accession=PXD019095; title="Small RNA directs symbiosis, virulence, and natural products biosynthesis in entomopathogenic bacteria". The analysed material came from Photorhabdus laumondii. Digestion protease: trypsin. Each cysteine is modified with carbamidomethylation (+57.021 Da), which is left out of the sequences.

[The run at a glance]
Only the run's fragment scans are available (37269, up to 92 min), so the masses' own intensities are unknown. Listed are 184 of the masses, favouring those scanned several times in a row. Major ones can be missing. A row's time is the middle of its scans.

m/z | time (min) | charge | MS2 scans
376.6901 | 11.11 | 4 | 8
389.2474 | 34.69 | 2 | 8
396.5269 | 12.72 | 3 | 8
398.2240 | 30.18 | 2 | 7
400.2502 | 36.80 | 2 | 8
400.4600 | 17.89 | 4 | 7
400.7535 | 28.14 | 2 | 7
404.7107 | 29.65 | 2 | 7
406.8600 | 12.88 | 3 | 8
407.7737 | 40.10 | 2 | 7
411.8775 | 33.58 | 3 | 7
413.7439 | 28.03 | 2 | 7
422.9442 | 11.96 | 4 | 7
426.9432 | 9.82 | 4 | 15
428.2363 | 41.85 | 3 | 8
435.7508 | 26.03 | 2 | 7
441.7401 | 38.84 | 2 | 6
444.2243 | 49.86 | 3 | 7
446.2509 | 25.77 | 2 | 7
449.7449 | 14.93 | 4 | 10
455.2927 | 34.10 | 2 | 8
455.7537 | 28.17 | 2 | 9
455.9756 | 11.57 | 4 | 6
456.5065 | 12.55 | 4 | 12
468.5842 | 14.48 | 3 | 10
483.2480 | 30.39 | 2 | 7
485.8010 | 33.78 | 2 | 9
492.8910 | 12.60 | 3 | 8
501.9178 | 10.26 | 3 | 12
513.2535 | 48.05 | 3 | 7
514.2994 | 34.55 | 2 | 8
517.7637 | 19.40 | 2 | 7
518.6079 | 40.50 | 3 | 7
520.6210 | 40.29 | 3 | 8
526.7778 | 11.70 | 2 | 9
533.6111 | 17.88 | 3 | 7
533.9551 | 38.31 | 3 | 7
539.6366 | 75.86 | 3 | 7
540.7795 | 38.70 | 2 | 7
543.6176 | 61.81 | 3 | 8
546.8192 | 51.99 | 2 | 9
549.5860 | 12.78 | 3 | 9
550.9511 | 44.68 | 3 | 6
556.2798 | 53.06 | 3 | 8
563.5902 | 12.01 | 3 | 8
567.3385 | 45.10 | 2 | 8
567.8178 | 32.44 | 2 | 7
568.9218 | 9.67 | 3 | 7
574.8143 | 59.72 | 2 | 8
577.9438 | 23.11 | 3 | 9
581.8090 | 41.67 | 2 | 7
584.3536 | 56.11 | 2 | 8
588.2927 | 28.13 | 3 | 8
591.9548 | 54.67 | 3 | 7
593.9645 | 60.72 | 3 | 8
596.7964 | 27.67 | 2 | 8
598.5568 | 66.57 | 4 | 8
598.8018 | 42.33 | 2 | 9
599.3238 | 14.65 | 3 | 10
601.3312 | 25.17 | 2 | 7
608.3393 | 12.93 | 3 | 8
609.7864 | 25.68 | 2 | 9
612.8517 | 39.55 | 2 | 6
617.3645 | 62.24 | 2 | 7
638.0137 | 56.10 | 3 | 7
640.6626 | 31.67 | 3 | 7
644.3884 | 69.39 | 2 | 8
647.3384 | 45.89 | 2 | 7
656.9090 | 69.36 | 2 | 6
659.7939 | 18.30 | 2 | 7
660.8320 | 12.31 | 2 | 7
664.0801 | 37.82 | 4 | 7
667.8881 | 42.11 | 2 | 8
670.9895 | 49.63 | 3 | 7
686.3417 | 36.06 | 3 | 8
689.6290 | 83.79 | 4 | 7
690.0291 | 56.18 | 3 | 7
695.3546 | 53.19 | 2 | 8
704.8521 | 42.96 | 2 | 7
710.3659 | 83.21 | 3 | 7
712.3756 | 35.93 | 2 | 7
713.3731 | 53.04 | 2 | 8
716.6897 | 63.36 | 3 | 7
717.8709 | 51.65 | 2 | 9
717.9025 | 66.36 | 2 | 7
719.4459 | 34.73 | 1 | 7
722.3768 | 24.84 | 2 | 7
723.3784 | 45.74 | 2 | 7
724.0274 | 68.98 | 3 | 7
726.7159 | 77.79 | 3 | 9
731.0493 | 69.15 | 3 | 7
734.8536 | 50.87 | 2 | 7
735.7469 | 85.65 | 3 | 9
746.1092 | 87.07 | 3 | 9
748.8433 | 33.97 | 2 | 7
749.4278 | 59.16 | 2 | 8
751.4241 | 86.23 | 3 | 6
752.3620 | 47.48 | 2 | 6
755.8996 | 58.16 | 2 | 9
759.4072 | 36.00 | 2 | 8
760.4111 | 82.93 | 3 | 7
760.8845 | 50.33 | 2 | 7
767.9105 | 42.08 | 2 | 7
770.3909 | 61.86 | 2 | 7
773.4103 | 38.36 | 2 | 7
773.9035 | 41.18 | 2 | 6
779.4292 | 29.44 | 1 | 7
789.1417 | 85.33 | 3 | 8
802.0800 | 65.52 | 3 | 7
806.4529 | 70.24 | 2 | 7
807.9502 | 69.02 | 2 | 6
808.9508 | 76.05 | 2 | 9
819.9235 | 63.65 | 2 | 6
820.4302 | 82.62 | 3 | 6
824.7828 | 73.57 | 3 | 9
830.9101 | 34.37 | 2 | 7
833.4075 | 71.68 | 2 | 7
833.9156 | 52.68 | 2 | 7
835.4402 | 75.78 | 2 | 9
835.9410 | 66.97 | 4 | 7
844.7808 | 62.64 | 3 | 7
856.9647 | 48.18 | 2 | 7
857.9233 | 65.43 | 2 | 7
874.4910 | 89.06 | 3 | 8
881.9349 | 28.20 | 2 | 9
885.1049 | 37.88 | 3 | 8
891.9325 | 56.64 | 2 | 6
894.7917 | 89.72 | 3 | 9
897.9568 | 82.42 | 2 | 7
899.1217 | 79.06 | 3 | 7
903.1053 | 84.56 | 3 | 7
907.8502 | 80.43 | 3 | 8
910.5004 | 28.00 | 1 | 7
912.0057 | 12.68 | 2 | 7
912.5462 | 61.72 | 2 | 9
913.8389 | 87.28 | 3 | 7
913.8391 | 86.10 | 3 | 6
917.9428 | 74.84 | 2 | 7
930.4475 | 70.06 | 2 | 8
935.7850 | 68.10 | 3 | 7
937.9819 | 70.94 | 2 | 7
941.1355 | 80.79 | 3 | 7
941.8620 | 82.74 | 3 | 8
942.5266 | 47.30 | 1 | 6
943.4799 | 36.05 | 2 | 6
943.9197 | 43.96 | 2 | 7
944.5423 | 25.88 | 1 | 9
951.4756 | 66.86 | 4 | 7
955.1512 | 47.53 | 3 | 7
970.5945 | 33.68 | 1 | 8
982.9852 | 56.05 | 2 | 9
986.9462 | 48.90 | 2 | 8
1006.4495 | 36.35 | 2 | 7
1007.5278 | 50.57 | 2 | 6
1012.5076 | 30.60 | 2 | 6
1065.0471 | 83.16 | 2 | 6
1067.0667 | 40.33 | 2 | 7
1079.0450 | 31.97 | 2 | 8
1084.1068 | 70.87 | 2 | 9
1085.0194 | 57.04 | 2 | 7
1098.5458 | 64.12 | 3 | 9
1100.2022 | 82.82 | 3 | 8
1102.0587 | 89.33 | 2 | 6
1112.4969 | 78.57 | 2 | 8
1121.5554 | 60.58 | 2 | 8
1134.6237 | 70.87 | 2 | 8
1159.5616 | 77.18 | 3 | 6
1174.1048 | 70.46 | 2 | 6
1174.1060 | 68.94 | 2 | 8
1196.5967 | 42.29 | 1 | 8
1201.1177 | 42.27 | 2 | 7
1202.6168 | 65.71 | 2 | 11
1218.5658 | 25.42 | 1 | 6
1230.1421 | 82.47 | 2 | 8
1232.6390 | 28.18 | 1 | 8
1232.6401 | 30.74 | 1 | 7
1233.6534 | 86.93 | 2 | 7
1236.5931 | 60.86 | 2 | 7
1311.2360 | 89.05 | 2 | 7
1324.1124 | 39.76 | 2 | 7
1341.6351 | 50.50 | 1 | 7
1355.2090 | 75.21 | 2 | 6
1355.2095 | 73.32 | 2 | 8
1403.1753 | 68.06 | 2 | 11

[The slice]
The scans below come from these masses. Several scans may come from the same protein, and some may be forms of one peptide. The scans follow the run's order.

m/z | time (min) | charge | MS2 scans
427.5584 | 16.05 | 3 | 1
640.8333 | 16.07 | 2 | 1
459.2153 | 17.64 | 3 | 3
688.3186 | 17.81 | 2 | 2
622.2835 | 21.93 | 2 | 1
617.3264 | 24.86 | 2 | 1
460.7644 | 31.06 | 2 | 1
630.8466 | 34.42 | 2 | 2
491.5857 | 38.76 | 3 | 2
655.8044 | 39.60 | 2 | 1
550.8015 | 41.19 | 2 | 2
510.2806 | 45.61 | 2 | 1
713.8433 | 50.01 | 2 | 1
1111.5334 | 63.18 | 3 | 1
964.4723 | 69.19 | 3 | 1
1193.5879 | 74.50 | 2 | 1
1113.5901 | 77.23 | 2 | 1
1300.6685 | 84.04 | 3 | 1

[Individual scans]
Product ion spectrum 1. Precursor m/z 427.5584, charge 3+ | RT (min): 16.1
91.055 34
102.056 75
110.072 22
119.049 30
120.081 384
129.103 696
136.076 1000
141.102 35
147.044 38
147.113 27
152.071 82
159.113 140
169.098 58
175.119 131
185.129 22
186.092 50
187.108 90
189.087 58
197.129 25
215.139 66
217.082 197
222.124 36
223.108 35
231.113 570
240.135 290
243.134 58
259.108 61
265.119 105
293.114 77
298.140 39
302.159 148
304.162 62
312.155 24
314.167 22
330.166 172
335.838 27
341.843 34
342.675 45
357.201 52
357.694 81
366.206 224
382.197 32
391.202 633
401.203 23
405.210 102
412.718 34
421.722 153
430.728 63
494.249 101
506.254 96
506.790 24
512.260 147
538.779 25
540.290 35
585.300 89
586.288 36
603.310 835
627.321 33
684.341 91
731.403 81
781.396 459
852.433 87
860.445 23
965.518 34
Fragment ions:
* 102.056 = immonium E
* 110.072 = immonium H
* 159.113 = a2
* 169.098 = b2-H2O
* 175.119 = y1
* 187.108 = b2
* 298.140 = b3-H2O
* 304.162 = y2
* 312.155 = internal SEL-H2O
* 314.167 = y5++
* 330.166 = internal SEL
* 342.675 = y6++
* 382.197 = y7-H2O++
* 391.202 = y7++
* 401.203 = internal SELA
* 538.779 = y10-H2O++
* 540.290 = y4
* 627.321 = y5
* 684.341 = y6
* 781.396 = y7
* 852.433 = y8
* 965.518 = y9
Candidate: VSELAPGSHVER 0.99
From: Acetolactate synthase small subunit (ilvN, A0A6L9JLP6)

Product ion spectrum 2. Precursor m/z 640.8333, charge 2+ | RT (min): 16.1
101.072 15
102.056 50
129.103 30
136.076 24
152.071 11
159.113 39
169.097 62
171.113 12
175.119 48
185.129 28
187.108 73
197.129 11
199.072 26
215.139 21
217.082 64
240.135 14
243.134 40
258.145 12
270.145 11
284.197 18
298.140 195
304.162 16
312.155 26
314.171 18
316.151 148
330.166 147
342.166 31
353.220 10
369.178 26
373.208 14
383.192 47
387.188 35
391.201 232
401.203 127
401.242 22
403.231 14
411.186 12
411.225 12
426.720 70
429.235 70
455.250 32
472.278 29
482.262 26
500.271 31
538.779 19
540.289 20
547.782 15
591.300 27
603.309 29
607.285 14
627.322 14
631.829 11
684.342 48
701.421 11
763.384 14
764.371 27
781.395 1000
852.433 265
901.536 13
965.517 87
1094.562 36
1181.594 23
Same neutral mass as scan 1, in a different charge state and at about the same time. The peaks in common include that scan's y2, y4, y5, y6, y7, y7++, y8 and y9.
Fragment ions:
* 102.056 = immonium E
* 159.113 = a2
* 169.097 = b2-H2O
* 175.119 = y1
* 185.129 = internal LA
* 187.108 = b2
* 199.072 = internal SE-H2O
* 215.139 = internal EL-CO
* 217.082 = internal SE
* 243.134 = internal EL
* 298.140 = b3-H2O
* 304.162 = y2
* 312.155 = internal SEL-H2O
* 314.171 = internal ELA
* 316.151 = b3
* 330.166 = internal SEL
* 391.201 = y7++
* 401.203 = internal SELA
* 401.242 = a4
* 403.231 = y3
* 411.225 = b4-H2O
* 426.720 = y8++
* 429.235 = b4
* 472.278 = a5
* 482.262 = b5-H2O
* 500.271 = b5
* 538.779 = y10-H2O++
* 540.289 = y4
* 547.782 = y10++
* 591.300 = y11++
* 607.285 = internal PGSHVE
* 627.322 = y5
* 631.829 = precursor-H2O++
* 684.342 = y6
* 763.384 = y7-H2O
* 764.371 = y7-NH3
* 781.395 = y7
* 852.433 = y8
* 965.517 = y9
* 1094.562 = y10
* 1181.594 = y11
Candidate: VSELAPGSHVER 0.99
From: Acetolactate synthase small subunit (ilvN, A0A6L9JLP6)

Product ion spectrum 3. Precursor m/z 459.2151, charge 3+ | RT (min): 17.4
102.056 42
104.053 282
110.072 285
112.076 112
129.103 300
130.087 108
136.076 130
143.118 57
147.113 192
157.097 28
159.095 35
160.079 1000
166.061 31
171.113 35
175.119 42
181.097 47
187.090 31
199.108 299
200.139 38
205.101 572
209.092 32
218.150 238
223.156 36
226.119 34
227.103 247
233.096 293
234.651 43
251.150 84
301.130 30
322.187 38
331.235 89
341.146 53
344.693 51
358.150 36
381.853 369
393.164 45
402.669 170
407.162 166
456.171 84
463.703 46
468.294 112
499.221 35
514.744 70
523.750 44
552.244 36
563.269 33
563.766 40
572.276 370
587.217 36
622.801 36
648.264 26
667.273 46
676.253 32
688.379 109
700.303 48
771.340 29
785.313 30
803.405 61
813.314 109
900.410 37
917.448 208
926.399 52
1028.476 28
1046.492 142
Fragment ions:
* 102.056 = immonium E
* 104.053 = immonium M
* 110.072 = immonium H
* 129.103 = y1-H2O
* 130.087 = y1-NH3
* 136.076 = immonium Y
* 147.113 = y1
* 171.113 = internal TP-CO
* 181.097 = internal TP-H2O
* 199.108 = internal TP
* 200.139 = y2-H2O
* 205.101 = a2
* 209.092 = internal PE-H2O
* 218.150 = y2
* 223.156 = internal HI-CO
* 227.103 = internal PE
* 233.096 = b2
* 234.651 = y4++
* 251.150 = internal HI
* 301.130 = internal YH
* 322.187 = internal HIA
* 331.235 = y3
* 341.146 = internal PEN
* 344.693 = y6++
* 358.150 = internal GYH
* 381.853 = y10+++
* 456.171 = internal PEND
* 468.294 = y4
* 514.744 = y9-H2O++
* 523.750 = y9++
* 563.269 = y10-H2O++
* 563.766 = y10-NH3++
* 572.276 = y10++
* 622.801 = y11++
* 676.253 = internal PENDGY
* 688.379 = y6
* 803.405 = y7
* 917.448 = y8
* 1028.476 = y9-H2O
* 1046.492 = y9
Candidate: MTPENDGYHIAK 0.99
From: Photorhabdus luminescens subsp. laumondii TTO1 complete genome segment 2/17 (plu0371, Q7N9G5)

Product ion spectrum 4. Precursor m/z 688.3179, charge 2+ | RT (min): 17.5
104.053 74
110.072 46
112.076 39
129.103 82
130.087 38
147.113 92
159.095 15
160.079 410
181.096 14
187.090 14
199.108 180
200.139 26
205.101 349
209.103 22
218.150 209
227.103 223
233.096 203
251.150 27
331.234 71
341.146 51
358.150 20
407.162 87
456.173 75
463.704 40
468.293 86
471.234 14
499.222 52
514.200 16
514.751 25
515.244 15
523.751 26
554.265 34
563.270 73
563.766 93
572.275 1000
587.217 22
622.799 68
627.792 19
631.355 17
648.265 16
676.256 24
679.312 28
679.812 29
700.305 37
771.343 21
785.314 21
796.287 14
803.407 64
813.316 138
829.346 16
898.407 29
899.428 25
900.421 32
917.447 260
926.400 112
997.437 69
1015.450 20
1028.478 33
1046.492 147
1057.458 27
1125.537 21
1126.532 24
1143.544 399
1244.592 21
The same neutral mass as scan 3, at another charge and at about the same time. Shared peaks include scan 3's y3, y4, y7, y8, y9, y9++, y10++ and y11++.
Fragment ions:
* 104.053 = immonium M
* 110.072 = immonium H
* 129.103 = y1-H2O
* 130.087 = y1-NH3
* 147.113 = y1
* 181.096 = internal TP-H2O
* 199.108 = internal TP
* 200.139 = y2-H2O
* 205.101 = a2
* 218.150 = y2
* 227.103 = internal PE
* 233.096 = b2
* 251.150 = internal HI
* 331.234 = y3
* 341.146 = internal PEN
* 358.150 = internal GYH
* 456.173 = internal PEND
* 468.293 = y4
* 471.234 = internal GYHI
* 514.200 = b9-H2O++
* 523.751 = y9++
* 563.270 = y10-H2O++
* 563.766 = y10-NH3++
* 572.275 = y10++
* 622.799 = y11++
* 631.355 = y5
* 676.256 = internal PENDGY
* 679.312 = precursor-H2O++
* 679.812 = precursor-NH3++
* 803.407 = y7
* 900.421 = y8-NH3
* 917.447 = y8
* 1028.478 = y9-H2O
* 1046.492 = y9
* 1125.537 = y10-H2O
* 1126.532 = y10-H2O isotope
* 1143.544 = y10
* 1244.592 = y11
Candidate: MTPENDGYHIAK 0.99
From: Photorhabdus luminescens subsp. laumondii TTO1 complete genome segment 2/17 (plu0371, Q7N9G5)

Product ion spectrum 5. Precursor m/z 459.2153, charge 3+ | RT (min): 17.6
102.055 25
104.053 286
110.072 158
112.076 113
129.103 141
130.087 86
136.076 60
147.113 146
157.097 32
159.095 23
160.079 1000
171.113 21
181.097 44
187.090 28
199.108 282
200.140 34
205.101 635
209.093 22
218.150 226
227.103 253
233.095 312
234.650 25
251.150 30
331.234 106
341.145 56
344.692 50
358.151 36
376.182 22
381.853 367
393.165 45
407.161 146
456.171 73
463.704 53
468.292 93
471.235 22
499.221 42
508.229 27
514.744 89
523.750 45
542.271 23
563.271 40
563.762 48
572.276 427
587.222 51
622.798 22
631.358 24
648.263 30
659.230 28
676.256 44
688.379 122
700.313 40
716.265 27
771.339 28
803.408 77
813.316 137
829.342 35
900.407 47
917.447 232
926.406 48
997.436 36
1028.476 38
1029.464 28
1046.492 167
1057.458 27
The same precursor as scan 3 and at about the same time. Recurring here: that scan's y6++, y7, y8, y9, y9++, y10++, y10+++ and y11++.
Fragment ions:
* 102.055 = immonium E
* 104.053 = immonium M
* 110.072 = immonium H
* 129.103 = y1-H2O
* 130.087 = y1-NH3
* 136.076 = immonium Y
* 147.113 = y1
* 171.113 = internal TP-CO
* 181.097 = internal TP-H2O
* 199.108 = internal TP
* 200.140 = y2-H2O
* 205.101 = a2
* 209.093 = internal PE-H2O
* 218.150 = y2
* 227.103 = internal PE
* 233.095 = b2
* 234.650 = y4++
* 251.150 = internal HI
* 331.234 = y3
* 341.145 = internal PEN
* 344.692 = y6++
* 358.151 = internal GYH
* 381.853 = y10+++
* 456.171 = internal PEND
* 468.292 = y4
* 471.235 = internal GYHI
* 514.744 = y9-H2O++
* 523.750 = y9++
* 563.271 = y10-H2O++
* 563.762 = y10-NH3++
* 572.276 = y10++
* 622.798 = y11++
* 631.358 = y5
* 676.256 = internal PENDGY
* 688.379 = y6
* 803.408 = y7
* 917.447 = y8
* 1028.476 = y9-H2O
* 1029.464 = y9-NH3
* 1046.492 = y9
Candidate: MTPENDGYHIAK 0.99
From: Photorhabdus luminescens subsp. laumondii TTO1 complete genome segment 2/17 (plu0371, Q7N9G5)

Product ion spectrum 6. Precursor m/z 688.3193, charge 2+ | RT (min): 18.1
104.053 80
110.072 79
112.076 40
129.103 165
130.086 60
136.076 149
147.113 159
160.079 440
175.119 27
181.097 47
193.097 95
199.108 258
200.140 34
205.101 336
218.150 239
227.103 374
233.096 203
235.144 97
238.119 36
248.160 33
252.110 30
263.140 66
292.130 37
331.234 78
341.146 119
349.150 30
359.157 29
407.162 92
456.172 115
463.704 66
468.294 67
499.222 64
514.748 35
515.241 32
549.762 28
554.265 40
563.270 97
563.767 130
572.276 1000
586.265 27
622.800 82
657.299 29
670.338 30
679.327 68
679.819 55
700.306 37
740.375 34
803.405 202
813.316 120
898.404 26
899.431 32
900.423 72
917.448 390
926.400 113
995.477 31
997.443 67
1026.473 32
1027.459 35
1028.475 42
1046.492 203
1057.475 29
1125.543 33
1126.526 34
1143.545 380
The same neutral mass as scan 5, at another charge and at about the same time. Recurring here: scan 5's y2, y3, y4, y7, y8, y9, y10++ and y11++.
Fragment ions:
* 104.053 = immonium M
* 110.072 = immonium H
* 129.103 = y1-H2O
* 130.086 = y1-NH3
* 136.076 = immonium Y
* 147.113 = y1
* 181.097 = internal TP-H2O
* 199.108 = internal TP
* 200.140 = y2-H2O
* 205.101 = a2
* 218.150 = y2
* 227.103 = internal PE
* 233.096 = b2
* 331.234 = y3
* 341.146 = internal PEN
* 456.172 = internal PEND
* 468.294 = y4
* 514.748 = y9-H2O++
* 515.241 = y9-NH3++
* 563.270 = y10-H2O++
* 563.767 = y10-NH3++
* 572.276 = y10++
* 622.800 = y11++
* 803.405 = y7
* 899.431 = y8-H2O
* 900.423 = y8-NH3
* 917.448 = y8
* 1028.475 = y9-H2O
* 1046.492 = y9
* 1125.543 = y10-H2O
* 1126.526 = y10-NH3
* 1143.545 = y10
Candidate: MTPENDGYHIAK 0.99
From: Photorhabdus luminescens subsp. laumondii TTO1 complete genome segment 2/17 (plu0371, Q7N9G5)

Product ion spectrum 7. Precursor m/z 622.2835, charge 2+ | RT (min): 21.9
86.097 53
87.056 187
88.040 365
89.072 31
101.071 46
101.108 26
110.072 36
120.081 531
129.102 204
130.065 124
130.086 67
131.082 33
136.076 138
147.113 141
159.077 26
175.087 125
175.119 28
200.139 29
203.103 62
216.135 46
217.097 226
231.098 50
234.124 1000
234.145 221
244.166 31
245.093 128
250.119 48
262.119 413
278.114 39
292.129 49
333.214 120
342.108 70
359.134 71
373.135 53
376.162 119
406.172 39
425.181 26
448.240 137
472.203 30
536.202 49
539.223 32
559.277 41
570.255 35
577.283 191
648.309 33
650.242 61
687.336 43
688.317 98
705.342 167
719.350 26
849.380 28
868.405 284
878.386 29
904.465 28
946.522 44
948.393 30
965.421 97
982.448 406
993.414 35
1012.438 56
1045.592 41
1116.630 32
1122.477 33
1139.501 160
Fragment ions:
* 87.056 = a1
* 88.040 = immonium D
* 101.071 = immonium Q
* 101.108 = immonium K
* 120.081 = immonium F
* 129.102 = y1-H2O
* 130.086 = y1-NH3
* 136.076 = immonium Y
* 147.113 = y1
* 216.135 = y2-H2O
* 234.124 = a2
* 234.145 = y2
* 245.093 = b2-NH3
* 250.119 = internal NY-CO
* 262.119 = b2
* 278.114 = internal NY
* 292.129 = internal YQ
* 333.214 = y3
* 359.134 = b3-NH3
* 373.135 = internal QED
* 376.162 = b3
* 406.172 = internal NYQ
* 425.181 = internal FNY
* 448.240 = y4
* 472.203 = internal QEDV
* 536.202 = internal YQED
* 539.223 = b4
* 559.277 = y5-H2O
* 577.283 = y5
* 687.336 = y6-H2O
* 688.317 = y6-NH3
* 705.342 = y6
* 868.405 = y7
* 965.421 = y8-NH3
* 982.448 = y8
Candidate: NFNYQEDVSK 0.99
From: Photorhabdus luminescens subsp. laumondii TTO1 complete genome segment 2/17 (plu0371, Q7N9G5)

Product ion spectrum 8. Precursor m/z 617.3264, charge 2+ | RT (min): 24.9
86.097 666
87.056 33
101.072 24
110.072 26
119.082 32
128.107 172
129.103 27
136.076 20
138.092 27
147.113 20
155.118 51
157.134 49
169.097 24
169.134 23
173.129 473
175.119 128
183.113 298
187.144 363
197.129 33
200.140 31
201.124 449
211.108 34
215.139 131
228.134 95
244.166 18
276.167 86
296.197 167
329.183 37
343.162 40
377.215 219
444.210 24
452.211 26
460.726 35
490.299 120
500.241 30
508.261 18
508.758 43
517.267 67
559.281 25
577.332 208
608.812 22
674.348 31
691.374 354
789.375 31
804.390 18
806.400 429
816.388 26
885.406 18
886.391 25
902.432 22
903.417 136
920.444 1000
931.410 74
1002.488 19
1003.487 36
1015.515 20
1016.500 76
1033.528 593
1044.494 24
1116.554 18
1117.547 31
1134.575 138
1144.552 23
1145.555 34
Fragment ions:
* 86.097 = immonium L/I
* 87.056 = immonium N
* 173.129 = a2
* 175.119 = y1
* 183.113 = b2-H2O
* 187.144 = internal TL-CO
* 197.129 = internal TL-H2O
* 200.140 = internal LN-CO
* 201.124 = b2
* 215.139 = internal TL
* 228.134 = internal LN
* 276.167 = y2
* 296.197 = b3-H2O
* 329.183 = internal TLN
* 343.162 = internal LND
* 377.215 = y3
* 444.210 = internal TLND
* 452.211 = y8-NH3++
* 460.726 = y8++
* 490.299 = y4
* 508.261 = y9-H2O++
* 508.758 = y9-NH3++
* 517.267 = y9++
* 559.281 = y10-NH3++
* 577.332 = y5
* 608.812 = precursor-NH3++
* 674.348 = y6-NH3
* 691.374 = y6
* 789.375 = y7-NH3
* 806.400 = y7
* 902.432 = y8-H2O
* 903.417 = y8-NH3
* 920.444 = y8
* 1015.515 = y9-H2O
* 1016.500 = y9-NH3
* 1033.528 = y9
* 1117.547 = y10-NH3
* 1134.575 = y10
Candidate: VTLNDNSLTTR 0.99
From: Fumarylacetoacetate hydrolase family protein (GPY51_06385, A0A6L9JGR0)

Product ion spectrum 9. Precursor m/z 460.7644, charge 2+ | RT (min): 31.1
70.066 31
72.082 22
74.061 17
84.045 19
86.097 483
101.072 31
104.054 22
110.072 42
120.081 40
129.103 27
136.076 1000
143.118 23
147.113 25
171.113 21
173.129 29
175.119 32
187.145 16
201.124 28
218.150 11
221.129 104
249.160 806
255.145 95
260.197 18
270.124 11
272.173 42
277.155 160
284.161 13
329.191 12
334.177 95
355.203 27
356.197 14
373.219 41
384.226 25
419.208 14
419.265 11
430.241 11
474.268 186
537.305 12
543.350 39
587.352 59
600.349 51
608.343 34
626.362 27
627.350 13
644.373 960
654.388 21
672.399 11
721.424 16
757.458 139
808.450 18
Fragment ions:
* 70.066 = immonium P
* 74.061 = immonium T
* 86.097 = immonium L/I
* 136.076 = immonium Y
* 143.118 = internal LG-CO
* 171.113 = internal LG
* 175.119 = y1
* 249.160 = a2
* 255.145 = y2-NH3
* 272.173 = y2
* 277.155 = b2
* 334.177 = b3
* 355.203 = y3-H2O
* 356.197 = y3-NH3
* 373.219 = y3
* 474.268 = y4
* 587.352 = y5
* 626.362 = y6-H2O
* 627.350 = y6-NH3
* 644.373 = y6
* 757.458 = y7
Candidate: YLGLTTPR 0.99
From: Photorhabdus luminescens subsp. laumondii TTO1 complete genome segment 2/17 (plu0371, Q7N9G5)
Looks chimeric with: LSIAYGVAK [z=2] - y1 147.113, b2 201.124, y2 218.150, y5 537.305, y6 608.343, y7 721.424, y8 808.450

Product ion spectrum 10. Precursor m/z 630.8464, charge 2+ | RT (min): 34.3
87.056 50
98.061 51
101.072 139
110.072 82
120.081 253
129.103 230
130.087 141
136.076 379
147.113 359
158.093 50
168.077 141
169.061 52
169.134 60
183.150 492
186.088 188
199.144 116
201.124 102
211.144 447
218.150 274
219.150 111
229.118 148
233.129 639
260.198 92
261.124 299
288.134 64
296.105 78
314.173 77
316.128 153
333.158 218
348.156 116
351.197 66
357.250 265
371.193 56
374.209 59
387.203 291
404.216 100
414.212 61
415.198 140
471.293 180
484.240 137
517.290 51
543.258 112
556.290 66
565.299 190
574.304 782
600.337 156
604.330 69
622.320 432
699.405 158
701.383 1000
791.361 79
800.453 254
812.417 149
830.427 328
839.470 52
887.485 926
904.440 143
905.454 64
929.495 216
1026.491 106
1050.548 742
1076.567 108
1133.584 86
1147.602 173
Fragment ions:
* 87.056 = immonium N
* 129.103 = y1-H2O
* 130.087 = y1-NH3
* 136.076 = immonium Y
* 147.113 = y1
* 183.150 = a2
* 201.124 = internal TV
* 211.144 = b2
* 229.118 = internal VE
* 233.129 = internal PY-CO
* 260.198 = y2
* 261.124 = internal PY
* 348.156 = internal PYS
* 357.250 = y3
* 374.209 = b3
* 471.293 = y4
* 565.299 = y10-H2O++
* 574.304 = y10++
* 600.337 = y5
* 699.405 = y6
* 800.453 = y7
* 887.485 = y8
* 904.440 = b8
* 905.454 = b8 isotope
* 1050.548 = y9
* 1147.602 = y10
Candidate: LPYSTVENPIK 0.99
From: Photorhabdus luminescens subsp. laumondii TTO1 complete genome segment 2/17 (plu0371, Q7N9G5)
Looks chimeric with: QGFVEPSLADAK [z=2] - b2 186.088, y2 218.150, b3 333.158, y4 404.216, y6 604.330, y7 701.383, y8 830.427, y9 929.495, y10 1076.567, y11 1133.584

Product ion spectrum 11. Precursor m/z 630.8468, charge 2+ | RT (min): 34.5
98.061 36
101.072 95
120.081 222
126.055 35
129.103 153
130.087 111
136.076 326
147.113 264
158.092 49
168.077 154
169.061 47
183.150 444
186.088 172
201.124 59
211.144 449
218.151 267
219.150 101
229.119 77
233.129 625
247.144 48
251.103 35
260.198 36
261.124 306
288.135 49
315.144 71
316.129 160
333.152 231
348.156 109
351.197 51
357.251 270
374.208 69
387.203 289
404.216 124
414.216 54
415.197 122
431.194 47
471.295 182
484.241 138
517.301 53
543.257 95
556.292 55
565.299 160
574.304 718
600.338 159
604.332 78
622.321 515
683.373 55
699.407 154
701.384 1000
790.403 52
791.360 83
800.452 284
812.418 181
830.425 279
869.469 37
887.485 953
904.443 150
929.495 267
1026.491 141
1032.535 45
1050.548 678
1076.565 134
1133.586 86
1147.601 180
The same precursor as scan 10 and at about the same time. The peaks in common include that scan's y4, y5, y6, y7, y8, y9, y10 and y10++.
Fragment ions:
* 129.103 = y1-H2O
* 130.087 = y1-NH3
* 136.076 = immonium Y
* 147.113 = y1
* 183.150 = a2
* 201.124 = internal TV
* 211.144 = b2
* 229.119 = internal VE
* 233.129 = internal PY-CO
* 251.103 = internal YS
* 260.198 = y2
* 261.124 = internal PY
* 348.156 = internal PYS
* 357.251 = y3
* 374.208 = b3
* 471.295 = y4
* 565.299 = y10-H2O++
* 574.304 = y10++
* 600.338 = y5
* 699.407 = y6
* 790.403 = b7
* 800.452 = y7
* 869.469 = y8-H2O
* 887.485 = y8
* 904.443 = b8
* 1032.535 = y9-H2O
* 1050.548 = y9
* 1147.601 = y10
Candidate: LPYSTVENPIK 0.99
From: Photorhabdus luminescens subsp. laumondii TTO1 complete genome segment 2/17 (plu0371, Q7N9G5)
Looks chimeric with: QGFVEPSLADAK [z=2] - b2 186.088, y2 218.151, b3 333.152, y4 404.216, y5 517.301, y6 604.332, y7 701.384, y8 830.425, y9 929.495, y10 1076.565, y11 1133.586

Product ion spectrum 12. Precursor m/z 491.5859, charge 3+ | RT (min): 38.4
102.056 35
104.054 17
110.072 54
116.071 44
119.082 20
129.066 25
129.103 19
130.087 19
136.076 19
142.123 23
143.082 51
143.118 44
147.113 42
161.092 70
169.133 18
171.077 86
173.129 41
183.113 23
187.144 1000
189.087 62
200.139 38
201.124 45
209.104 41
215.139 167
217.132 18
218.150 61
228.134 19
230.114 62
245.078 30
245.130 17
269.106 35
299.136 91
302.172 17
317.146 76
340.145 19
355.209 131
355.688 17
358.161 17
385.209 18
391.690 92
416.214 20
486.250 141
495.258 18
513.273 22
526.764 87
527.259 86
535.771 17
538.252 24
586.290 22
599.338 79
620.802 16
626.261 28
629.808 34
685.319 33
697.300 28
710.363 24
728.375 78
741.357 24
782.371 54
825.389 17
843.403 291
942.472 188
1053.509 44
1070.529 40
Fragment ions:
* 102.056 = immonium E
* 104.054 = immonium M
* 110.072 = immonium H
* 129.103 = y1-H2O
* 130.087 = y1-NH3
* 147.113 = y1
* 161.092 = internal ST-CO
* 171.077 = internal ST-H2O
* 187.144 = a2
* 189.087 = internal ST
* 200.139 = y2-H2O
* 201.124 = y2-NH3
* 209.104 = internal HA
* 215.139 = b2
* 218.150 = y2
* 228.134 = internal QV
* 230.114 = internal TQ
* 245.078 = internal DE
* 245.130 = internal IM
* 269.106 = internal MH
* 299.136 = internal STQ-H2O
* 302.172 = b3
* 317.146 = internal STQ
* 340.145 = internal MHA
* 355.209 = y3
* 355.688 = y6-H2O++
* 358.161 = internal DEI
* 385.209 = b4-H2O
* 416.214 = internal STQV
* 486.250 = y4
* 513.273 = b5-H2O
* 526.764 = y9-H2O++
* 527.259 = y9-NH3++
* 535.771 = y9++
* 586.290 = y10++
* 599.338 = y5
* 620.802 = y11-H2O++
* 629.808 = y11++
* 710.363 = y6-H2O
* 728.375 = y6
* 825.389 = y7-H2O
* 843.403 = y7
* 942.472 = y8
* 1053.509 = y9-NH3
* 1070.529 = y9
Candidate: TLSTQVDEIMHAK 0.99
From: Photorhabdus luminescens subsp. laumondii TTO1 complete genome segment 2/17 (plu0371, Q7N9G5)

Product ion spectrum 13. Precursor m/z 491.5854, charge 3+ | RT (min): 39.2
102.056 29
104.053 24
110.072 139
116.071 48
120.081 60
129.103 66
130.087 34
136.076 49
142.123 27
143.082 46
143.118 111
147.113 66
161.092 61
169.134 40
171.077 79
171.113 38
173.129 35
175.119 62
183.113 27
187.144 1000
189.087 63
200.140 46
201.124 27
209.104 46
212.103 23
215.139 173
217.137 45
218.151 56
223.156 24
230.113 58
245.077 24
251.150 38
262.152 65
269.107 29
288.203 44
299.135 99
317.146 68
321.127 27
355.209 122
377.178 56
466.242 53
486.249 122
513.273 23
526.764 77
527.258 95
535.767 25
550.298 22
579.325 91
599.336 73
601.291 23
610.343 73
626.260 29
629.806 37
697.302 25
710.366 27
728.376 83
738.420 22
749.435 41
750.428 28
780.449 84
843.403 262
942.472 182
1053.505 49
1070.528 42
Same precursor as scan 12. Recurring here: that scan's y4, y5, y6, y7, y8, y9, y9++ and y11++.
Fragment ions:
* 102.056 = immonium E
* 104.053 = immonium M
* 110.072 = immonium H
* 129.103 = y1-H2O
* 130.087 = y1-NH3
* 147.113 = y1
* 161.092 = internal ST-CO
* 171.077 = internal ST-H2O
* 187.144 = a2
* 189.087 = internal ST
* 200.140 = y2-H2O
* 201.124 = y2-NH3
* 209.104 = internal HA
* 212.103 = internal TQ-H2O
* 215.139 = b2
* 218.151 = y2
* 230.113 = internal TQ
* 245.077 = internal DE
* 269.107 = internal MH
* 299.135 = internal STQ-H2O
* 317.146 = internal STQ
* 355.209 = y3
* 486.249 = y4
* 526.764 = y9-H2O++
* 527.258 = y9-NH3++
* 535.767 = y9++
* 599.336 = y5
* 629.806 = y11++
* 710.366 = y6-H2O
* 728.376 = y6
* 843.403 = y7
* 942.472 = y8
* 1053.505 = y9-NH3
* 1070.528 = y9
Candidate: TLSTQVDEIMHAK 0.99
From: Photorhabdus luminescens subsp. laumondii TTO1 complete genome segment 2/17 (plu0371, Q7N9G5)

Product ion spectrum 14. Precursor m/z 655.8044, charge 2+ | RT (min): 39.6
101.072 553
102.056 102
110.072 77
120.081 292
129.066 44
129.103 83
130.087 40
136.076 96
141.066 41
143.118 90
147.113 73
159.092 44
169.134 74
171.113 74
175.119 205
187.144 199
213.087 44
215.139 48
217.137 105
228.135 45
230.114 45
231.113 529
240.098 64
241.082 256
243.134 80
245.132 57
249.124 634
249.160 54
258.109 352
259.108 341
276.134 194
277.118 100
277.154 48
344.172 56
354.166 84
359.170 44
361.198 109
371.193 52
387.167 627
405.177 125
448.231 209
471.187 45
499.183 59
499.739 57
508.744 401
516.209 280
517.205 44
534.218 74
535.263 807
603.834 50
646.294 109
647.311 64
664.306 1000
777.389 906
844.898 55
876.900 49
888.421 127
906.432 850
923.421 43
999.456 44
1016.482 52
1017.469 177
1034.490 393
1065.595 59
Fragment ions:
* 101.072 = immonium Q
* 102.056 = a1
* 120.081 = immonium F
* 159.092 = immonium W
* 175.119 = y1
* 215.139 = internal EL-CO
* 230.114 = internal QE-CO
* 240.098 = internal QE-H2O
* 243.134 = internal EL
* 249.124 = a2
* 258.109 = internal QE
* 259.108 = b2-H2O
* 276.134 = internal FQ
* 277.118 = b2
* 344.172 = y2-NH3
* 361.198 = y2
* 371.193 = internal QEL
* 387.167 = b3-H2O
* 405.177 = b3
* 448.231 = y3
* 508.744 = y8-H2O++
* 516.209 = b4-H2O
* 517.205 = b4-H2O isotope
* 534.218 = b4
* 535.263 = y4
* 646.294 = y5-H2O
* 664.306 = y5
* 777.389 = y6
* 888.421 = y7-H2O
* 906.432 = y7
* 1016.482 = y8-H2O
* 1017.469 = y8-NH3
* 1034.490 = y8
Candidate: EFQELESSWR 0.99
From: Photorhabdus luminescens subsp. laumondii TTO1 complete genome segment 2/17 (plu0371, Q7N9G5)

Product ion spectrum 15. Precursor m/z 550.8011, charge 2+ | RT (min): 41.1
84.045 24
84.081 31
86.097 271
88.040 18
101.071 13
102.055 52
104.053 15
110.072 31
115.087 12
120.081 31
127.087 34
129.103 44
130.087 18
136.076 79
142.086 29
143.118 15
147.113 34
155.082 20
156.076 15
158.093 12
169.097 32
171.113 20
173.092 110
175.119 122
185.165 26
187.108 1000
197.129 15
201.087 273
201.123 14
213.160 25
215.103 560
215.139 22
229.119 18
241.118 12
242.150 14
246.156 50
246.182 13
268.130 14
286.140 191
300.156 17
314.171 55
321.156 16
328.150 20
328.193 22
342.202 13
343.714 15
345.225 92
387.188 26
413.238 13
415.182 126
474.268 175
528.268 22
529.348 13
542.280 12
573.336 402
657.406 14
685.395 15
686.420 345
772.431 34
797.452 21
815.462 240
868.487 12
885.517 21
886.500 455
Fragment ions:
* 84.045 = immonium E-H2O
* 86.097 = immonium L/I
* 88.040 = a1
* 102.055 = immonium E
* 143.118 = internal VA-CO
* 158.093 = y1-NH3
* 171.113 = internal VA
* 173.092 = internal AE-CO
* 175.119 = y1
* 185.165 = internal IV-CO
* 187.108 = a2
* 201.087 = internal AE
* 201.123 = internal VE-CO
* 213.160 = internal IV
* 215.103 = b2
* 229.119 = internal VE
* 246.156 = y2
* 268.130 = b3-H2O
* 286.140 = b3
* 300.156 = internal VAE
* 314.171 = internal AEI
* 342.202 = internal EIV
* 343.714 = y6++
* 345.225 = y3
* 387.188 = a4
* 413.238 = internal VAEI
* 415.182 = b4
* 474.268 = y4
* 528.268 = b5
* 573.336 = y5
* 686.420 = y6
* 797.452 = y7-H2O
* 815.462 = y7
* 868.487 = y8-H2O
* 886.500 = y8
Candidate: DVAEIVEVAR 0.99
From: Acetolactate synthase small subunit (ilvN, A0A6L9JLP6)
Looks chimeric with: DVIDQAVALR [z=2] - b3 328.193, y5 529.348, y6 657.406, y7 772.431, y8 885.517

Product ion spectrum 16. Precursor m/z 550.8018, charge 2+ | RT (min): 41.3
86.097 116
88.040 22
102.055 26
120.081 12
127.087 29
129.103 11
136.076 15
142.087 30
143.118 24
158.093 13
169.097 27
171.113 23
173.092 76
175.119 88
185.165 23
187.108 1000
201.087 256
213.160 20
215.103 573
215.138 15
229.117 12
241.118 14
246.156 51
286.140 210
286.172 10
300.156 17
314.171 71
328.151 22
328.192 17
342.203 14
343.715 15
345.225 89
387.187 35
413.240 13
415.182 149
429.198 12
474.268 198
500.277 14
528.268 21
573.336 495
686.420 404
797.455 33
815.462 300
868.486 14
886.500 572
The same precursor as scan 15 and at about the same time. The peaks in common include scan 15's y2, y3, y4, y5, y6, y6++, y7 and y8.
Fragment ions:
* 86.097 = immonium L/I
* 88.040 = a1
* 102.055 = immonium E
* 143.118 = internal VA-CO
* 158.093 = y1-NH3
* 171.113 = internal VA
* 173.092 = internal AE-CO
* 175.119 = y1
* 185.165 = internal IV-CO
* 187.108 = a2
* 201.087 = internal AE
* 213.160 = internal IV
* 215.103 = b2
* 229.117 = internal VE
* 246.156 = y2
* 286.140 = b3
* 300.156 = internal VAE
* 314.171 = internal AEI
* 328.192 = internal VEV
* 342.203 = internal EIV
* 343.715 = y6++
* 345.225 = y3
* 387.187 = a4
* 413.240 = internal VAEI
* 415.182 = b4
* 474.268 = y4
* 500.277 = a5
* 528.268 = b5
* 573.336 = y5
* 686.420 = y6
* 797.455 = y7-H2O
* 815.462 = y7
* 868.486 = y8-H2O
* 886.500 = y8
Candidate: DVAEIVEVAR 0.99
From: Acetolactate synthase small subunit (ilvN, A0A6L9JLP6)

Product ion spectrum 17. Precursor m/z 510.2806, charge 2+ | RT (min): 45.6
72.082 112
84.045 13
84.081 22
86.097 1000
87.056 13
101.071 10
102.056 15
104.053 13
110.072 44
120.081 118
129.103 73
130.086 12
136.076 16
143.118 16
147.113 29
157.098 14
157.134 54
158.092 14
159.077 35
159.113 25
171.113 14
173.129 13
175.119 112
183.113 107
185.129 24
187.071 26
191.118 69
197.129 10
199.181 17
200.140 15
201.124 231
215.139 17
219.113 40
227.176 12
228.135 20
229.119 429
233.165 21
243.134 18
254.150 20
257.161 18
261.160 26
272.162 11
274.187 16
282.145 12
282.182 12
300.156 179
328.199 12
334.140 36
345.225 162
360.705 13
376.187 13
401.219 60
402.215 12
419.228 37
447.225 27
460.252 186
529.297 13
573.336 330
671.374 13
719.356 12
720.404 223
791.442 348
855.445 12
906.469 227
Fragment ions:
* 72.082 = immonium V
* 86.097 = immonium L/I
* 120.081 = immonium F
* 143.118 = internal AV-CO
* 158.092 = y1-NH3
* 159.077 = internal DA-CO
* 171.113 = internal AV
* 175.119 = y1
* 187.071 = internal DA
* 191.118 = internal AF-CO
* 201.124 = a2
* 219.113 = internal AF
* 229.119 = b2
* 233.165 = internal FL-CO
* 257.161 = y2-NH3
* 261.160 = internal FL
* 272.162 = a3
* 274.187 = y2
* 282.145 = b3-H2O
* 300.156 = b3
* 328.199 = y3-NH3
* 334.140 = internal DAF
* 345.225 = y3
* 360.705 = y6++
* 376.187 = internal FLD
* 419.228 = a4
* 447.225 = b4
* 460.252 = y4
* 573.336 = y5
* 720.404 = y6
* 791.442 = y7
* 906.469 = y8
Candidate: LDAFLDAVR 0.99
From: Acetolactate synthase small subunit (ilvN, A0A6L9JLP6)

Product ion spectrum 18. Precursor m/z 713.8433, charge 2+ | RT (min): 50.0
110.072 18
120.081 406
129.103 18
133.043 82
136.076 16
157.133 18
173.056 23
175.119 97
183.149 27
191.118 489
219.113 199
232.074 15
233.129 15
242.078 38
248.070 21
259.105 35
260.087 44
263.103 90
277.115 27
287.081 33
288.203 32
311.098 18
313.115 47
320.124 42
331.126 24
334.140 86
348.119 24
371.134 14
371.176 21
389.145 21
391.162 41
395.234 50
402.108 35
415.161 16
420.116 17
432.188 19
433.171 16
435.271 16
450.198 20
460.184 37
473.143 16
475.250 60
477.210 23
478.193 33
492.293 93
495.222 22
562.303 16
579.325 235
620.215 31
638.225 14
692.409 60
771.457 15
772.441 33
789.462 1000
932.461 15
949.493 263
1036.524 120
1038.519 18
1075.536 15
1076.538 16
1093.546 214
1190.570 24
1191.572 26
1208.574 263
Fragment ions:
* 120.081 = immonium F
* 133.043 = immonium C(cam)
* 173.056 = internal DG
* 175.119 = y1
* 191.118 = a2
* 219.113 = b2
* 242.078 = internal DGS-H2O
* 248.070 = internal SC
* 260.087 = internal DGS
* 263.103 = internal FD
* 288.203 = y2
* 320.124 = internal FDG
* 334.140 = b3
* 371.176 = internal CPI
* 391.162 = b4
* 395.234 = y7++
* 420.116 = internal DGSC
* 435.271 = y3
* 450.198 = a5
* 460.184 = b5-H2O
* 475.250 = y8++
* 478.193 = b5
* 492.293 = y4
* 562.303 = y5-NH3
* 579.325 = y5
* 620.215 = b6-H2O
* 638.225 = b6
* 692.409 = y6
* 771.457 = y7-H2O
* 772.441 = y7-NH3
* 789.462 = y7
* 932.461 = y8-NH3
* 949.493 = y8
* 1036.524 = y9
* 1075.536 = y10-H2O
* 1076.538 = y10-H2O isotope
* 1093.546 = y10
* 1190.570 = y11-H2O
* 1191.572 = y11-H2O isotope
* 1208.574 = y11
Candidate: AFDGSCPISGFIR 0.99
From: Fumarylacetoacetate hydrolase family protein (GPY51_06385, A0A6L9JGR0)

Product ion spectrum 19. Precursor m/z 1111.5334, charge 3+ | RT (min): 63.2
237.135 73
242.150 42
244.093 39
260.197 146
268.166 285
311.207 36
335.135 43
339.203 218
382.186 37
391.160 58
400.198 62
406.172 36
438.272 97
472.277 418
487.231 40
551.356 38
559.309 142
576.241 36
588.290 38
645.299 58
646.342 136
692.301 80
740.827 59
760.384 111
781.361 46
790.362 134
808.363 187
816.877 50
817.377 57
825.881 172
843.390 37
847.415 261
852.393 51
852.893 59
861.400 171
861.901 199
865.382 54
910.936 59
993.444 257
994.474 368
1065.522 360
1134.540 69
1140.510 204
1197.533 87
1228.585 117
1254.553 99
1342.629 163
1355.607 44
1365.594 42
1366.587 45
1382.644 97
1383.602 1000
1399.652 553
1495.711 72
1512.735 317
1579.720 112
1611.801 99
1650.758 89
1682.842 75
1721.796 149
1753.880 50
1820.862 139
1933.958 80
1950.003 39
Fragment ions:
* 237.135 = b2
* 242.150 = internal VAA
* 244.093 = internal GGE
* 260.197 = y2
* 268.166 = internal PVA
* 335.135 = internal GNY
* 339.203 = internal PVAA
* 382.186 = b3-H2O
* 391.160 = internal FGGE
* 400.198 = b3
* 406.172 = internal GYGQ
* 438.272 = internal PVAAV
* 472.277 = y4
* 487.231 = b4
* 551.356 = internal PVAAVI
* 559.309 = y5
* 645.299 = b6
* 646.342 = y6
* 692.301 = b13++
* 740.827 = b14++
* 760.384 = y7
* 781.361 = b15-H2O++
* 790.362 = b15++
* 808.363 = b7
* 816.877 = b16-H2O++
* 817.377 = b16-H2O++ isotope
* 825.881 = b16++
* 847.415 = y8
* 852.393 = b17-H2O++
* 852.893 = b17-NH3++
* 861.400 = b17++
* 861.901 = b17++ isotope
* 865.382 = b8
* 910.936 = b18++
* 993.444 = b9
* 1065.522 = y10
* 1134.540 = b22++
* 1140.510 = b10
* 1197.533 = b11
* 1228.585 = y11
* 1254.553 = b12
* 1342.629 = y12
* 1355.607 = a13
* 1365.594 = b13-H2O
* 1366.587 = b13-H2O isotope
* 1383.602 = b13
* 1399.652 = y13
* 1495.711 = y14-NH3
* 1512.735 = y14
* 1579.720 = b15
* 1611.801 = y15
* 1650.758 = b16
* 1682.842 = y16
* 1721.796 = b17
* 1753.880 = y17
* 1820.862 = b18
* 1933.958 = b19
* 1950.003 = y19
Candidate: HVYSTGYGQFGGEPVAAVIGNYAFSNSSPDIK 0.99
From: Photorhabdus luminescens subsp. laumondii TTO1 complete genome segment 2/17 (plu0371, Q7N9G5)

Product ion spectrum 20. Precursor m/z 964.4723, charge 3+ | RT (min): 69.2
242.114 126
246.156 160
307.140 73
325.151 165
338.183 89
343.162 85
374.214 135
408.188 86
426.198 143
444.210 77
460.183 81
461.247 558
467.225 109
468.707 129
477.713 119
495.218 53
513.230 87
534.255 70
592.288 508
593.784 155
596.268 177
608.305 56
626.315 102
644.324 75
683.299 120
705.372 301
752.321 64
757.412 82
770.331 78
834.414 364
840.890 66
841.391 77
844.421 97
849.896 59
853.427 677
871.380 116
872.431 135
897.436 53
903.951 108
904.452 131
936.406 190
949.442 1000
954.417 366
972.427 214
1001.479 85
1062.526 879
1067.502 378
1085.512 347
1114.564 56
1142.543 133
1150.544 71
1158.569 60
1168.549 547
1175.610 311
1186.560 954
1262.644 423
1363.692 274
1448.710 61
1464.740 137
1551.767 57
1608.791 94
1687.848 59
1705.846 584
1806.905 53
Fragment ions:
* 242.114 = internal PGS
* 246.156 = y2
* 338.183 = b3
* 343.162 = internal TPGS
* 374.214 = y3
* 444.210 = internal PGSTT
* 461.247 = y4
* 467.225 = b4
* 477.713 = b9-H2O++
* 534.255 = b10-H2O++
* 592.288 = y5
* 593.784 = b11++
* 596.268 = b5
* 683.299 = b6
* 705.372 = y6
* 752.321 = b7-H2O
* 770.331 = b7
* 834.414 = y7
* 844.421 = y16-H2O++
* 849.896 = b17-H2O++
* 853.427 = y16++
* 871.380 = b8
* 903.951 = y17++
* 904.452 = y17++ isotope
* 949.442 = y8
* 954.417 = b9-H2O
* 972.427 = b9
* 1062.526 = y9
* 1067.502 = b10-H2O
* 1085.512 = b10
* 1158.569 = a11
* 1168.549 = b11-H2O
* 1175.610 = y10
* 1186.560 = b11
* 1262.644 = y11
* 1363.692 = y12
* 1464.740 = y13
* 1551.767 = y14
* 1608.791 = y15
* 1687.848 = y16-H2O
* 1705.846 = y16
* 1806.905 = y17
Candidate: SLHEESSTTLTPGSTTSLLDEIMSQAR 0.99
From: Photorhabdus luminescens subsp. laumondii TTO1 complete genome segment 2/17 (plu0371, Q7N9G5)

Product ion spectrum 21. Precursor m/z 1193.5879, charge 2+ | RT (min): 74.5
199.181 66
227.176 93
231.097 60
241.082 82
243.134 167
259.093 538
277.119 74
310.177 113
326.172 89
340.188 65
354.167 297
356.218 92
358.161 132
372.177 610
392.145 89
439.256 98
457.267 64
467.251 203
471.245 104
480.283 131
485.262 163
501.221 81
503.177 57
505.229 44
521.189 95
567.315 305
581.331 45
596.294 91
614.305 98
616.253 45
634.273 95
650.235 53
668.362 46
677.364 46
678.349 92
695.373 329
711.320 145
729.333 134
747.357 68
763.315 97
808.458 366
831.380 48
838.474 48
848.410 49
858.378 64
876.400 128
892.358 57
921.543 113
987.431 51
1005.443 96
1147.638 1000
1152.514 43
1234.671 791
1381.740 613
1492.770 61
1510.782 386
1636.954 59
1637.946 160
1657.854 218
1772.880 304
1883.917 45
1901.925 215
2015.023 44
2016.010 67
Fragment ions:
* 199.181 = internal LL-CO
* 227.176 = internal LL
* 231.097 = a2
* 241.082 = b2-H2O
* 243.134 = internal EL
* 259.093 = b2
* 277.119 = internal FE
* 310.177 = y2
* 340.188 = internal PEI
* 354.167 = b3-H2O
* 356.218 = internal ELL
* 358.161 = internal LED
* 372.177 = b3
* 392.145 = internal EDF
* 457.267 = a4
* 467.251 = b4-H2O
* 471.245 = internal LLED
* 480.283 = y4
* 485.262 = b4
* 505.229 = internal LEDF
* 521.189 = internal EDFE
* 567.315 = y5
* 581.331 = internal PEIIQ
* 596.294 = b5-H2O
* 614.305 = b5
* 668.362 = internal PEIIQS
* 677.364 = y6-H2O
* 678.349 = y6-NH3
* 695.373 = y6
* 711.320 = b6-H2O
* 729.333 = b6
* 808.458 = y7
* 848.410 = a7
* 876.400 = b7
* 921.543 = y8
* 987.431 = b8-H2O
* 1005.443 = b8
* 1147.638 = y10
* 1152.514 = b9
* 1234.671 = y11
* 1381.740 = y12
* 1492.770 = y13-H2O
* 1510.782 = y13
* 1657.854 = y14
* 1772.880 = y15
* 1883.917 = y16-H2O
* 1901.925 = y16
* 2015.023 = y17
* 2016.010 = y17 isotope
Candidate: EELLEDFEFSPEIIQSGLYK 0.99
From: Photorhabdus luminescens subsp. laumondii TTO1 complete genome segment 2/17 (plu0371, Q7N9G5)

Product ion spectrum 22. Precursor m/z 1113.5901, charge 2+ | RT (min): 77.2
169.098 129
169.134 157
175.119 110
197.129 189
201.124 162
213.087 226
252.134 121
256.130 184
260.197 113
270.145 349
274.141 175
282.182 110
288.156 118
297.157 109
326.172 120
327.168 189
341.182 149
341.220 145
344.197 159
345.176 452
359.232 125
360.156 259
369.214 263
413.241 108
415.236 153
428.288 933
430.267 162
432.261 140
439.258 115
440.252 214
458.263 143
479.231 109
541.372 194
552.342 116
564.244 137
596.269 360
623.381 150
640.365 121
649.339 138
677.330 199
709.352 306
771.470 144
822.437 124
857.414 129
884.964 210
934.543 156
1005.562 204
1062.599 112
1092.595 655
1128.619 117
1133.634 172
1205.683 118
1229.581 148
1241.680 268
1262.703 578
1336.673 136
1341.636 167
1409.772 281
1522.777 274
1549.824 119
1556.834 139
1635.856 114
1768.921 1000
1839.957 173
Fragment ions:
* 169.098 = internal AP
* 201.124 = b2
* 213.087 = internal PD
* 256.130 = internal SSV-H2O
* 260.197 = y2
* 270.145 = b3-H2O
* 274.141 = internal SSV
* 282.182 = internal LPA
* 288.156 = b3
* 345.176 = internal SSVA
* 360.156 = internal PDF
* 369.214 = b4-H2O
* 428.288 = y4
* 430.267 = a5
* 440.252 = b5-H2O
* 458.263 = b5
* 541.372 = y5
* 564.244 = internal PDFFG
* 677.330 = internal PDFFGI
* 771.470 = y7
* 884.964 = y16++
* 1005.562 = y9
* 1092.595 = y10
* 1205.683 = y11
* 1262.703 = y12
* 1409.772 = y13
* 1556.834 = y14
* 1768.921 = y16
* 1839.957 = y17
Candidate: LSSVAPDFFGISSFTELPAIK 0.99
From: Photorhabdus luminescens subsp. laumondii TTO1 complete genome segment 2/17 (plu0371, Q7N9G5)

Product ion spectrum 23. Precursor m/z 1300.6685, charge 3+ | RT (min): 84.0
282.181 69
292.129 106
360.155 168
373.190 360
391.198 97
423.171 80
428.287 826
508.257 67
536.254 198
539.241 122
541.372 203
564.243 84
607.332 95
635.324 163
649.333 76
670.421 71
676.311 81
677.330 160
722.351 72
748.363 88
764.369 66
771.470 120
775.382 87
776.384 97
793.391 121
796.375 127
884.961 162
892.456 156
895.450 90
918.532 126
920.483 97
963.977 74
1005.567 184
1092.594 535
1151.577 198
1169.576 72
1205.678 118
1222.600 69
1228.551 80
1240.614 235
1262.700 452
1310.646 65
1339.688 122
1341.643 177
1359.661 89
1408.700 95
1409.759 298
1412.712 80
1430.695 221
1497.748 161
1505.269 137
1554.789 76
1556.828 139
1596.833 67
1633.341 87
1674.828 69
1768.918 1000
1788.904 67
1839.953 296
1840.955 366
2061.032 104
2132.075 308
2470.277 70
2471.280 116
Relative to scan 22, this peptide measures about 1673.82 Da heavier. Shared peaks include that scan's y10, y11, y12, y13, y14, y16, y16++ and y17. Shifted by that mass: that scan's b5 to 2132.075 (b21 here).
Fragment ions:
* 282.181 = internal LPA
* 292.129 = internal QY
* 360.155 = internal PDF
* 373.190 = b3
* 391.198 = internal QYV
* 423.171 = internal MQY
* 428.287 = y4
* 508.257 = a4
* 536.254 = b4
* 541.372 = y5
* 564.243 = internal PDFFG
* 607.332 = a5
* 635.324 = b5
* 670.421 = y6
* 677.330 = internal PDFFGI
* 722.351 = b6
* 764.369 = b15++
* 771.470 = y7
* 775.382 = b7-H2O
* 793.391 = b7
* 884.961 = y16++
* 892.456 = b8
* 918.532 = y8
* 920.483 = y17++
* 1005.567 = y9
* 1092.594 = y10
* 1205.678 = y11
* 1222.600 = b12
* 1262.700 = y12
* 1310.646 = b25-H2O++
* 1339.688 = y25++
* 1341.643 = b13-H2O
* 1359.661 = b13
* 1409.759 = y13
* 1430.695 = b14
* 1556.828 = y14
* 1633.341 = y32++
* 1674.828 = b16
* 1768.918 = y16
* 1839.953 = y17
* 1840.955 = y17 isotope
* 2061.032 = b20
* 2132.075 = b21
* 2470.277 = y23
* 2471.280 = y23 isotope
Candidate: LMQYVSAVGAMAHAPFLSSVAPDFFGISSFTELPAIK 0.99
From: Photorhabdus luminescens subsp. laumondii TTO1 complete genome segment 2/17 (plu0371, Q7N9G5)

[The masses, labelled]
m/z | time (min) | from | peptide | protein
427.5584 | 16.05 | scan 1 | VSELAPGSHVER | ilvN
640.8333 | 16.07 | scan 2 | VSELAPGSHVER | ilvN
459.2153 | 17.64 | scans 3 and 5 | MTPENDGYHIAK | Photorhabdus luminescens subsp. laumondii TTO1 complete genome segment 2/17 (Q7N9G5)
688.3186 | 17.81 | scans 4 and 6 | MTPENDGYHIAK | Photorhabdus luminescens subsp. laumondii TTO1 complete genome segment 2/17 (Q7N9G5)
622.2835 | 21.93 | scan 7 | NFNYQEDVSK | Photorhabdus luminescens subsp. laumondii TTO1 complete genome segment 2/17 (Q7N9G5)
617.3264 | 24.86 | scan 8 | VTLNDNSLTTR | Fumarylacetoacetate hydrolase family protein (A0A6L9JGR0)
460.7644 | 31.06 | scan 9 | YLGLTTPR | Photorhabdus luminescens subsp. laumondii TTO1 complete genome segment 2/17 (Q7N9G5)
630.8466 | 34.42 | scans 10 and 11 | LPYSTVENPIK | Photorhabdus luminescens subsp. laumondii TTO1 complete genome segment 2/17 (Q7N9G5)
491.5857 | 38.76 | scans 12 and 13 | TLSTQVDEIMHAK | Photorhabdus luminescens subsp. laumondii TTO1 complete genome segment 2/17 (Q7N9G5)
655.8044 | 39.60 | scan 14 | EFQELESSWR | Photorhabdus luminescens subsp. laumondii TTO1 complete genome segment 2/17 (Q7N9G5)
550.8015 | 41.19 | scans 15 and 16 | DVAEIVEVAR | ilvN
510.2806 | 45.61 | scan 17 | LDAFLDAVR | ilvN
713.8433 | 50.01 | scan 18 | AFDGSCPISGFIR | Fumarylacetoacetate hydrolase family protein (A0A6L9JGR0)
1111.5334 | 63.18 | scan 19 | HVYSTGYGQFGGEPVAAVIGNYAFSNSSPDIK | Photorhabdus luminescens subsp. laumondii TTO1 complete genome segment 2/17 (Q7N9G5)
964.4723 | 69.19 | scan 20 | SLHEESSTTLTPGSTTSLLDEIMSQAR | Photorhabdus luminescens subsp. laumondii TTO1 complete genome segment 2/17 (Q7N9G5)
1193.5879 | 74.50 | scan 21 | EELLEDFEFSPEIIQSGLYK | Photorhabdus luminescens subsp. laumondii TTO1 complete genome segment 2/17 (Q7N9G5)
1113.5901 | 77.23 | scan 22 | LSSVAPDFFGISSFTELPAIK | Photorhabdus luminescens subsp. laumondii TTO1 complete genome segment 2/17 (Q7N9G5)
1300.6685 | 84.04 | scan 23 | LMQYVSAVGAMAHAPFLSSVAPDFFGISSFTELPAIK | Photorhabdus luminescens subsp. laumondii TTO1 complete genome segment 2/17 (Q7N9G5)

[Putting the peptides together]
- Scans 1, 2, 15, 16 and 17: 3 peptides of Acetolactate synthase small subunit (ilvN, A0A6L9JLP6). These scans cover residues 74-85 and 132-150 of its 164 residues.
- Scans 3, 4, 5, 6, 7, 9, 10, 11, 12, 13, 14, 19, 20, 21, 22 and 23: 11 peptides of Photorhabdus luminescens subsp. laumondii TTO1 complete genome segment 2/17 (plu0371, Q7N9G5). These scans cover residues 2-40, 75-97, 122-210, 235-242 and 247-267 of its 492 residues.
- Scans 8 and 18: 2 peptides of Fumarylacetoacetate hydrolase family protein (GPY51_06385, A0A6L9JGR0). These scans cover residues 123-135 and 206-216 of its 218 residues.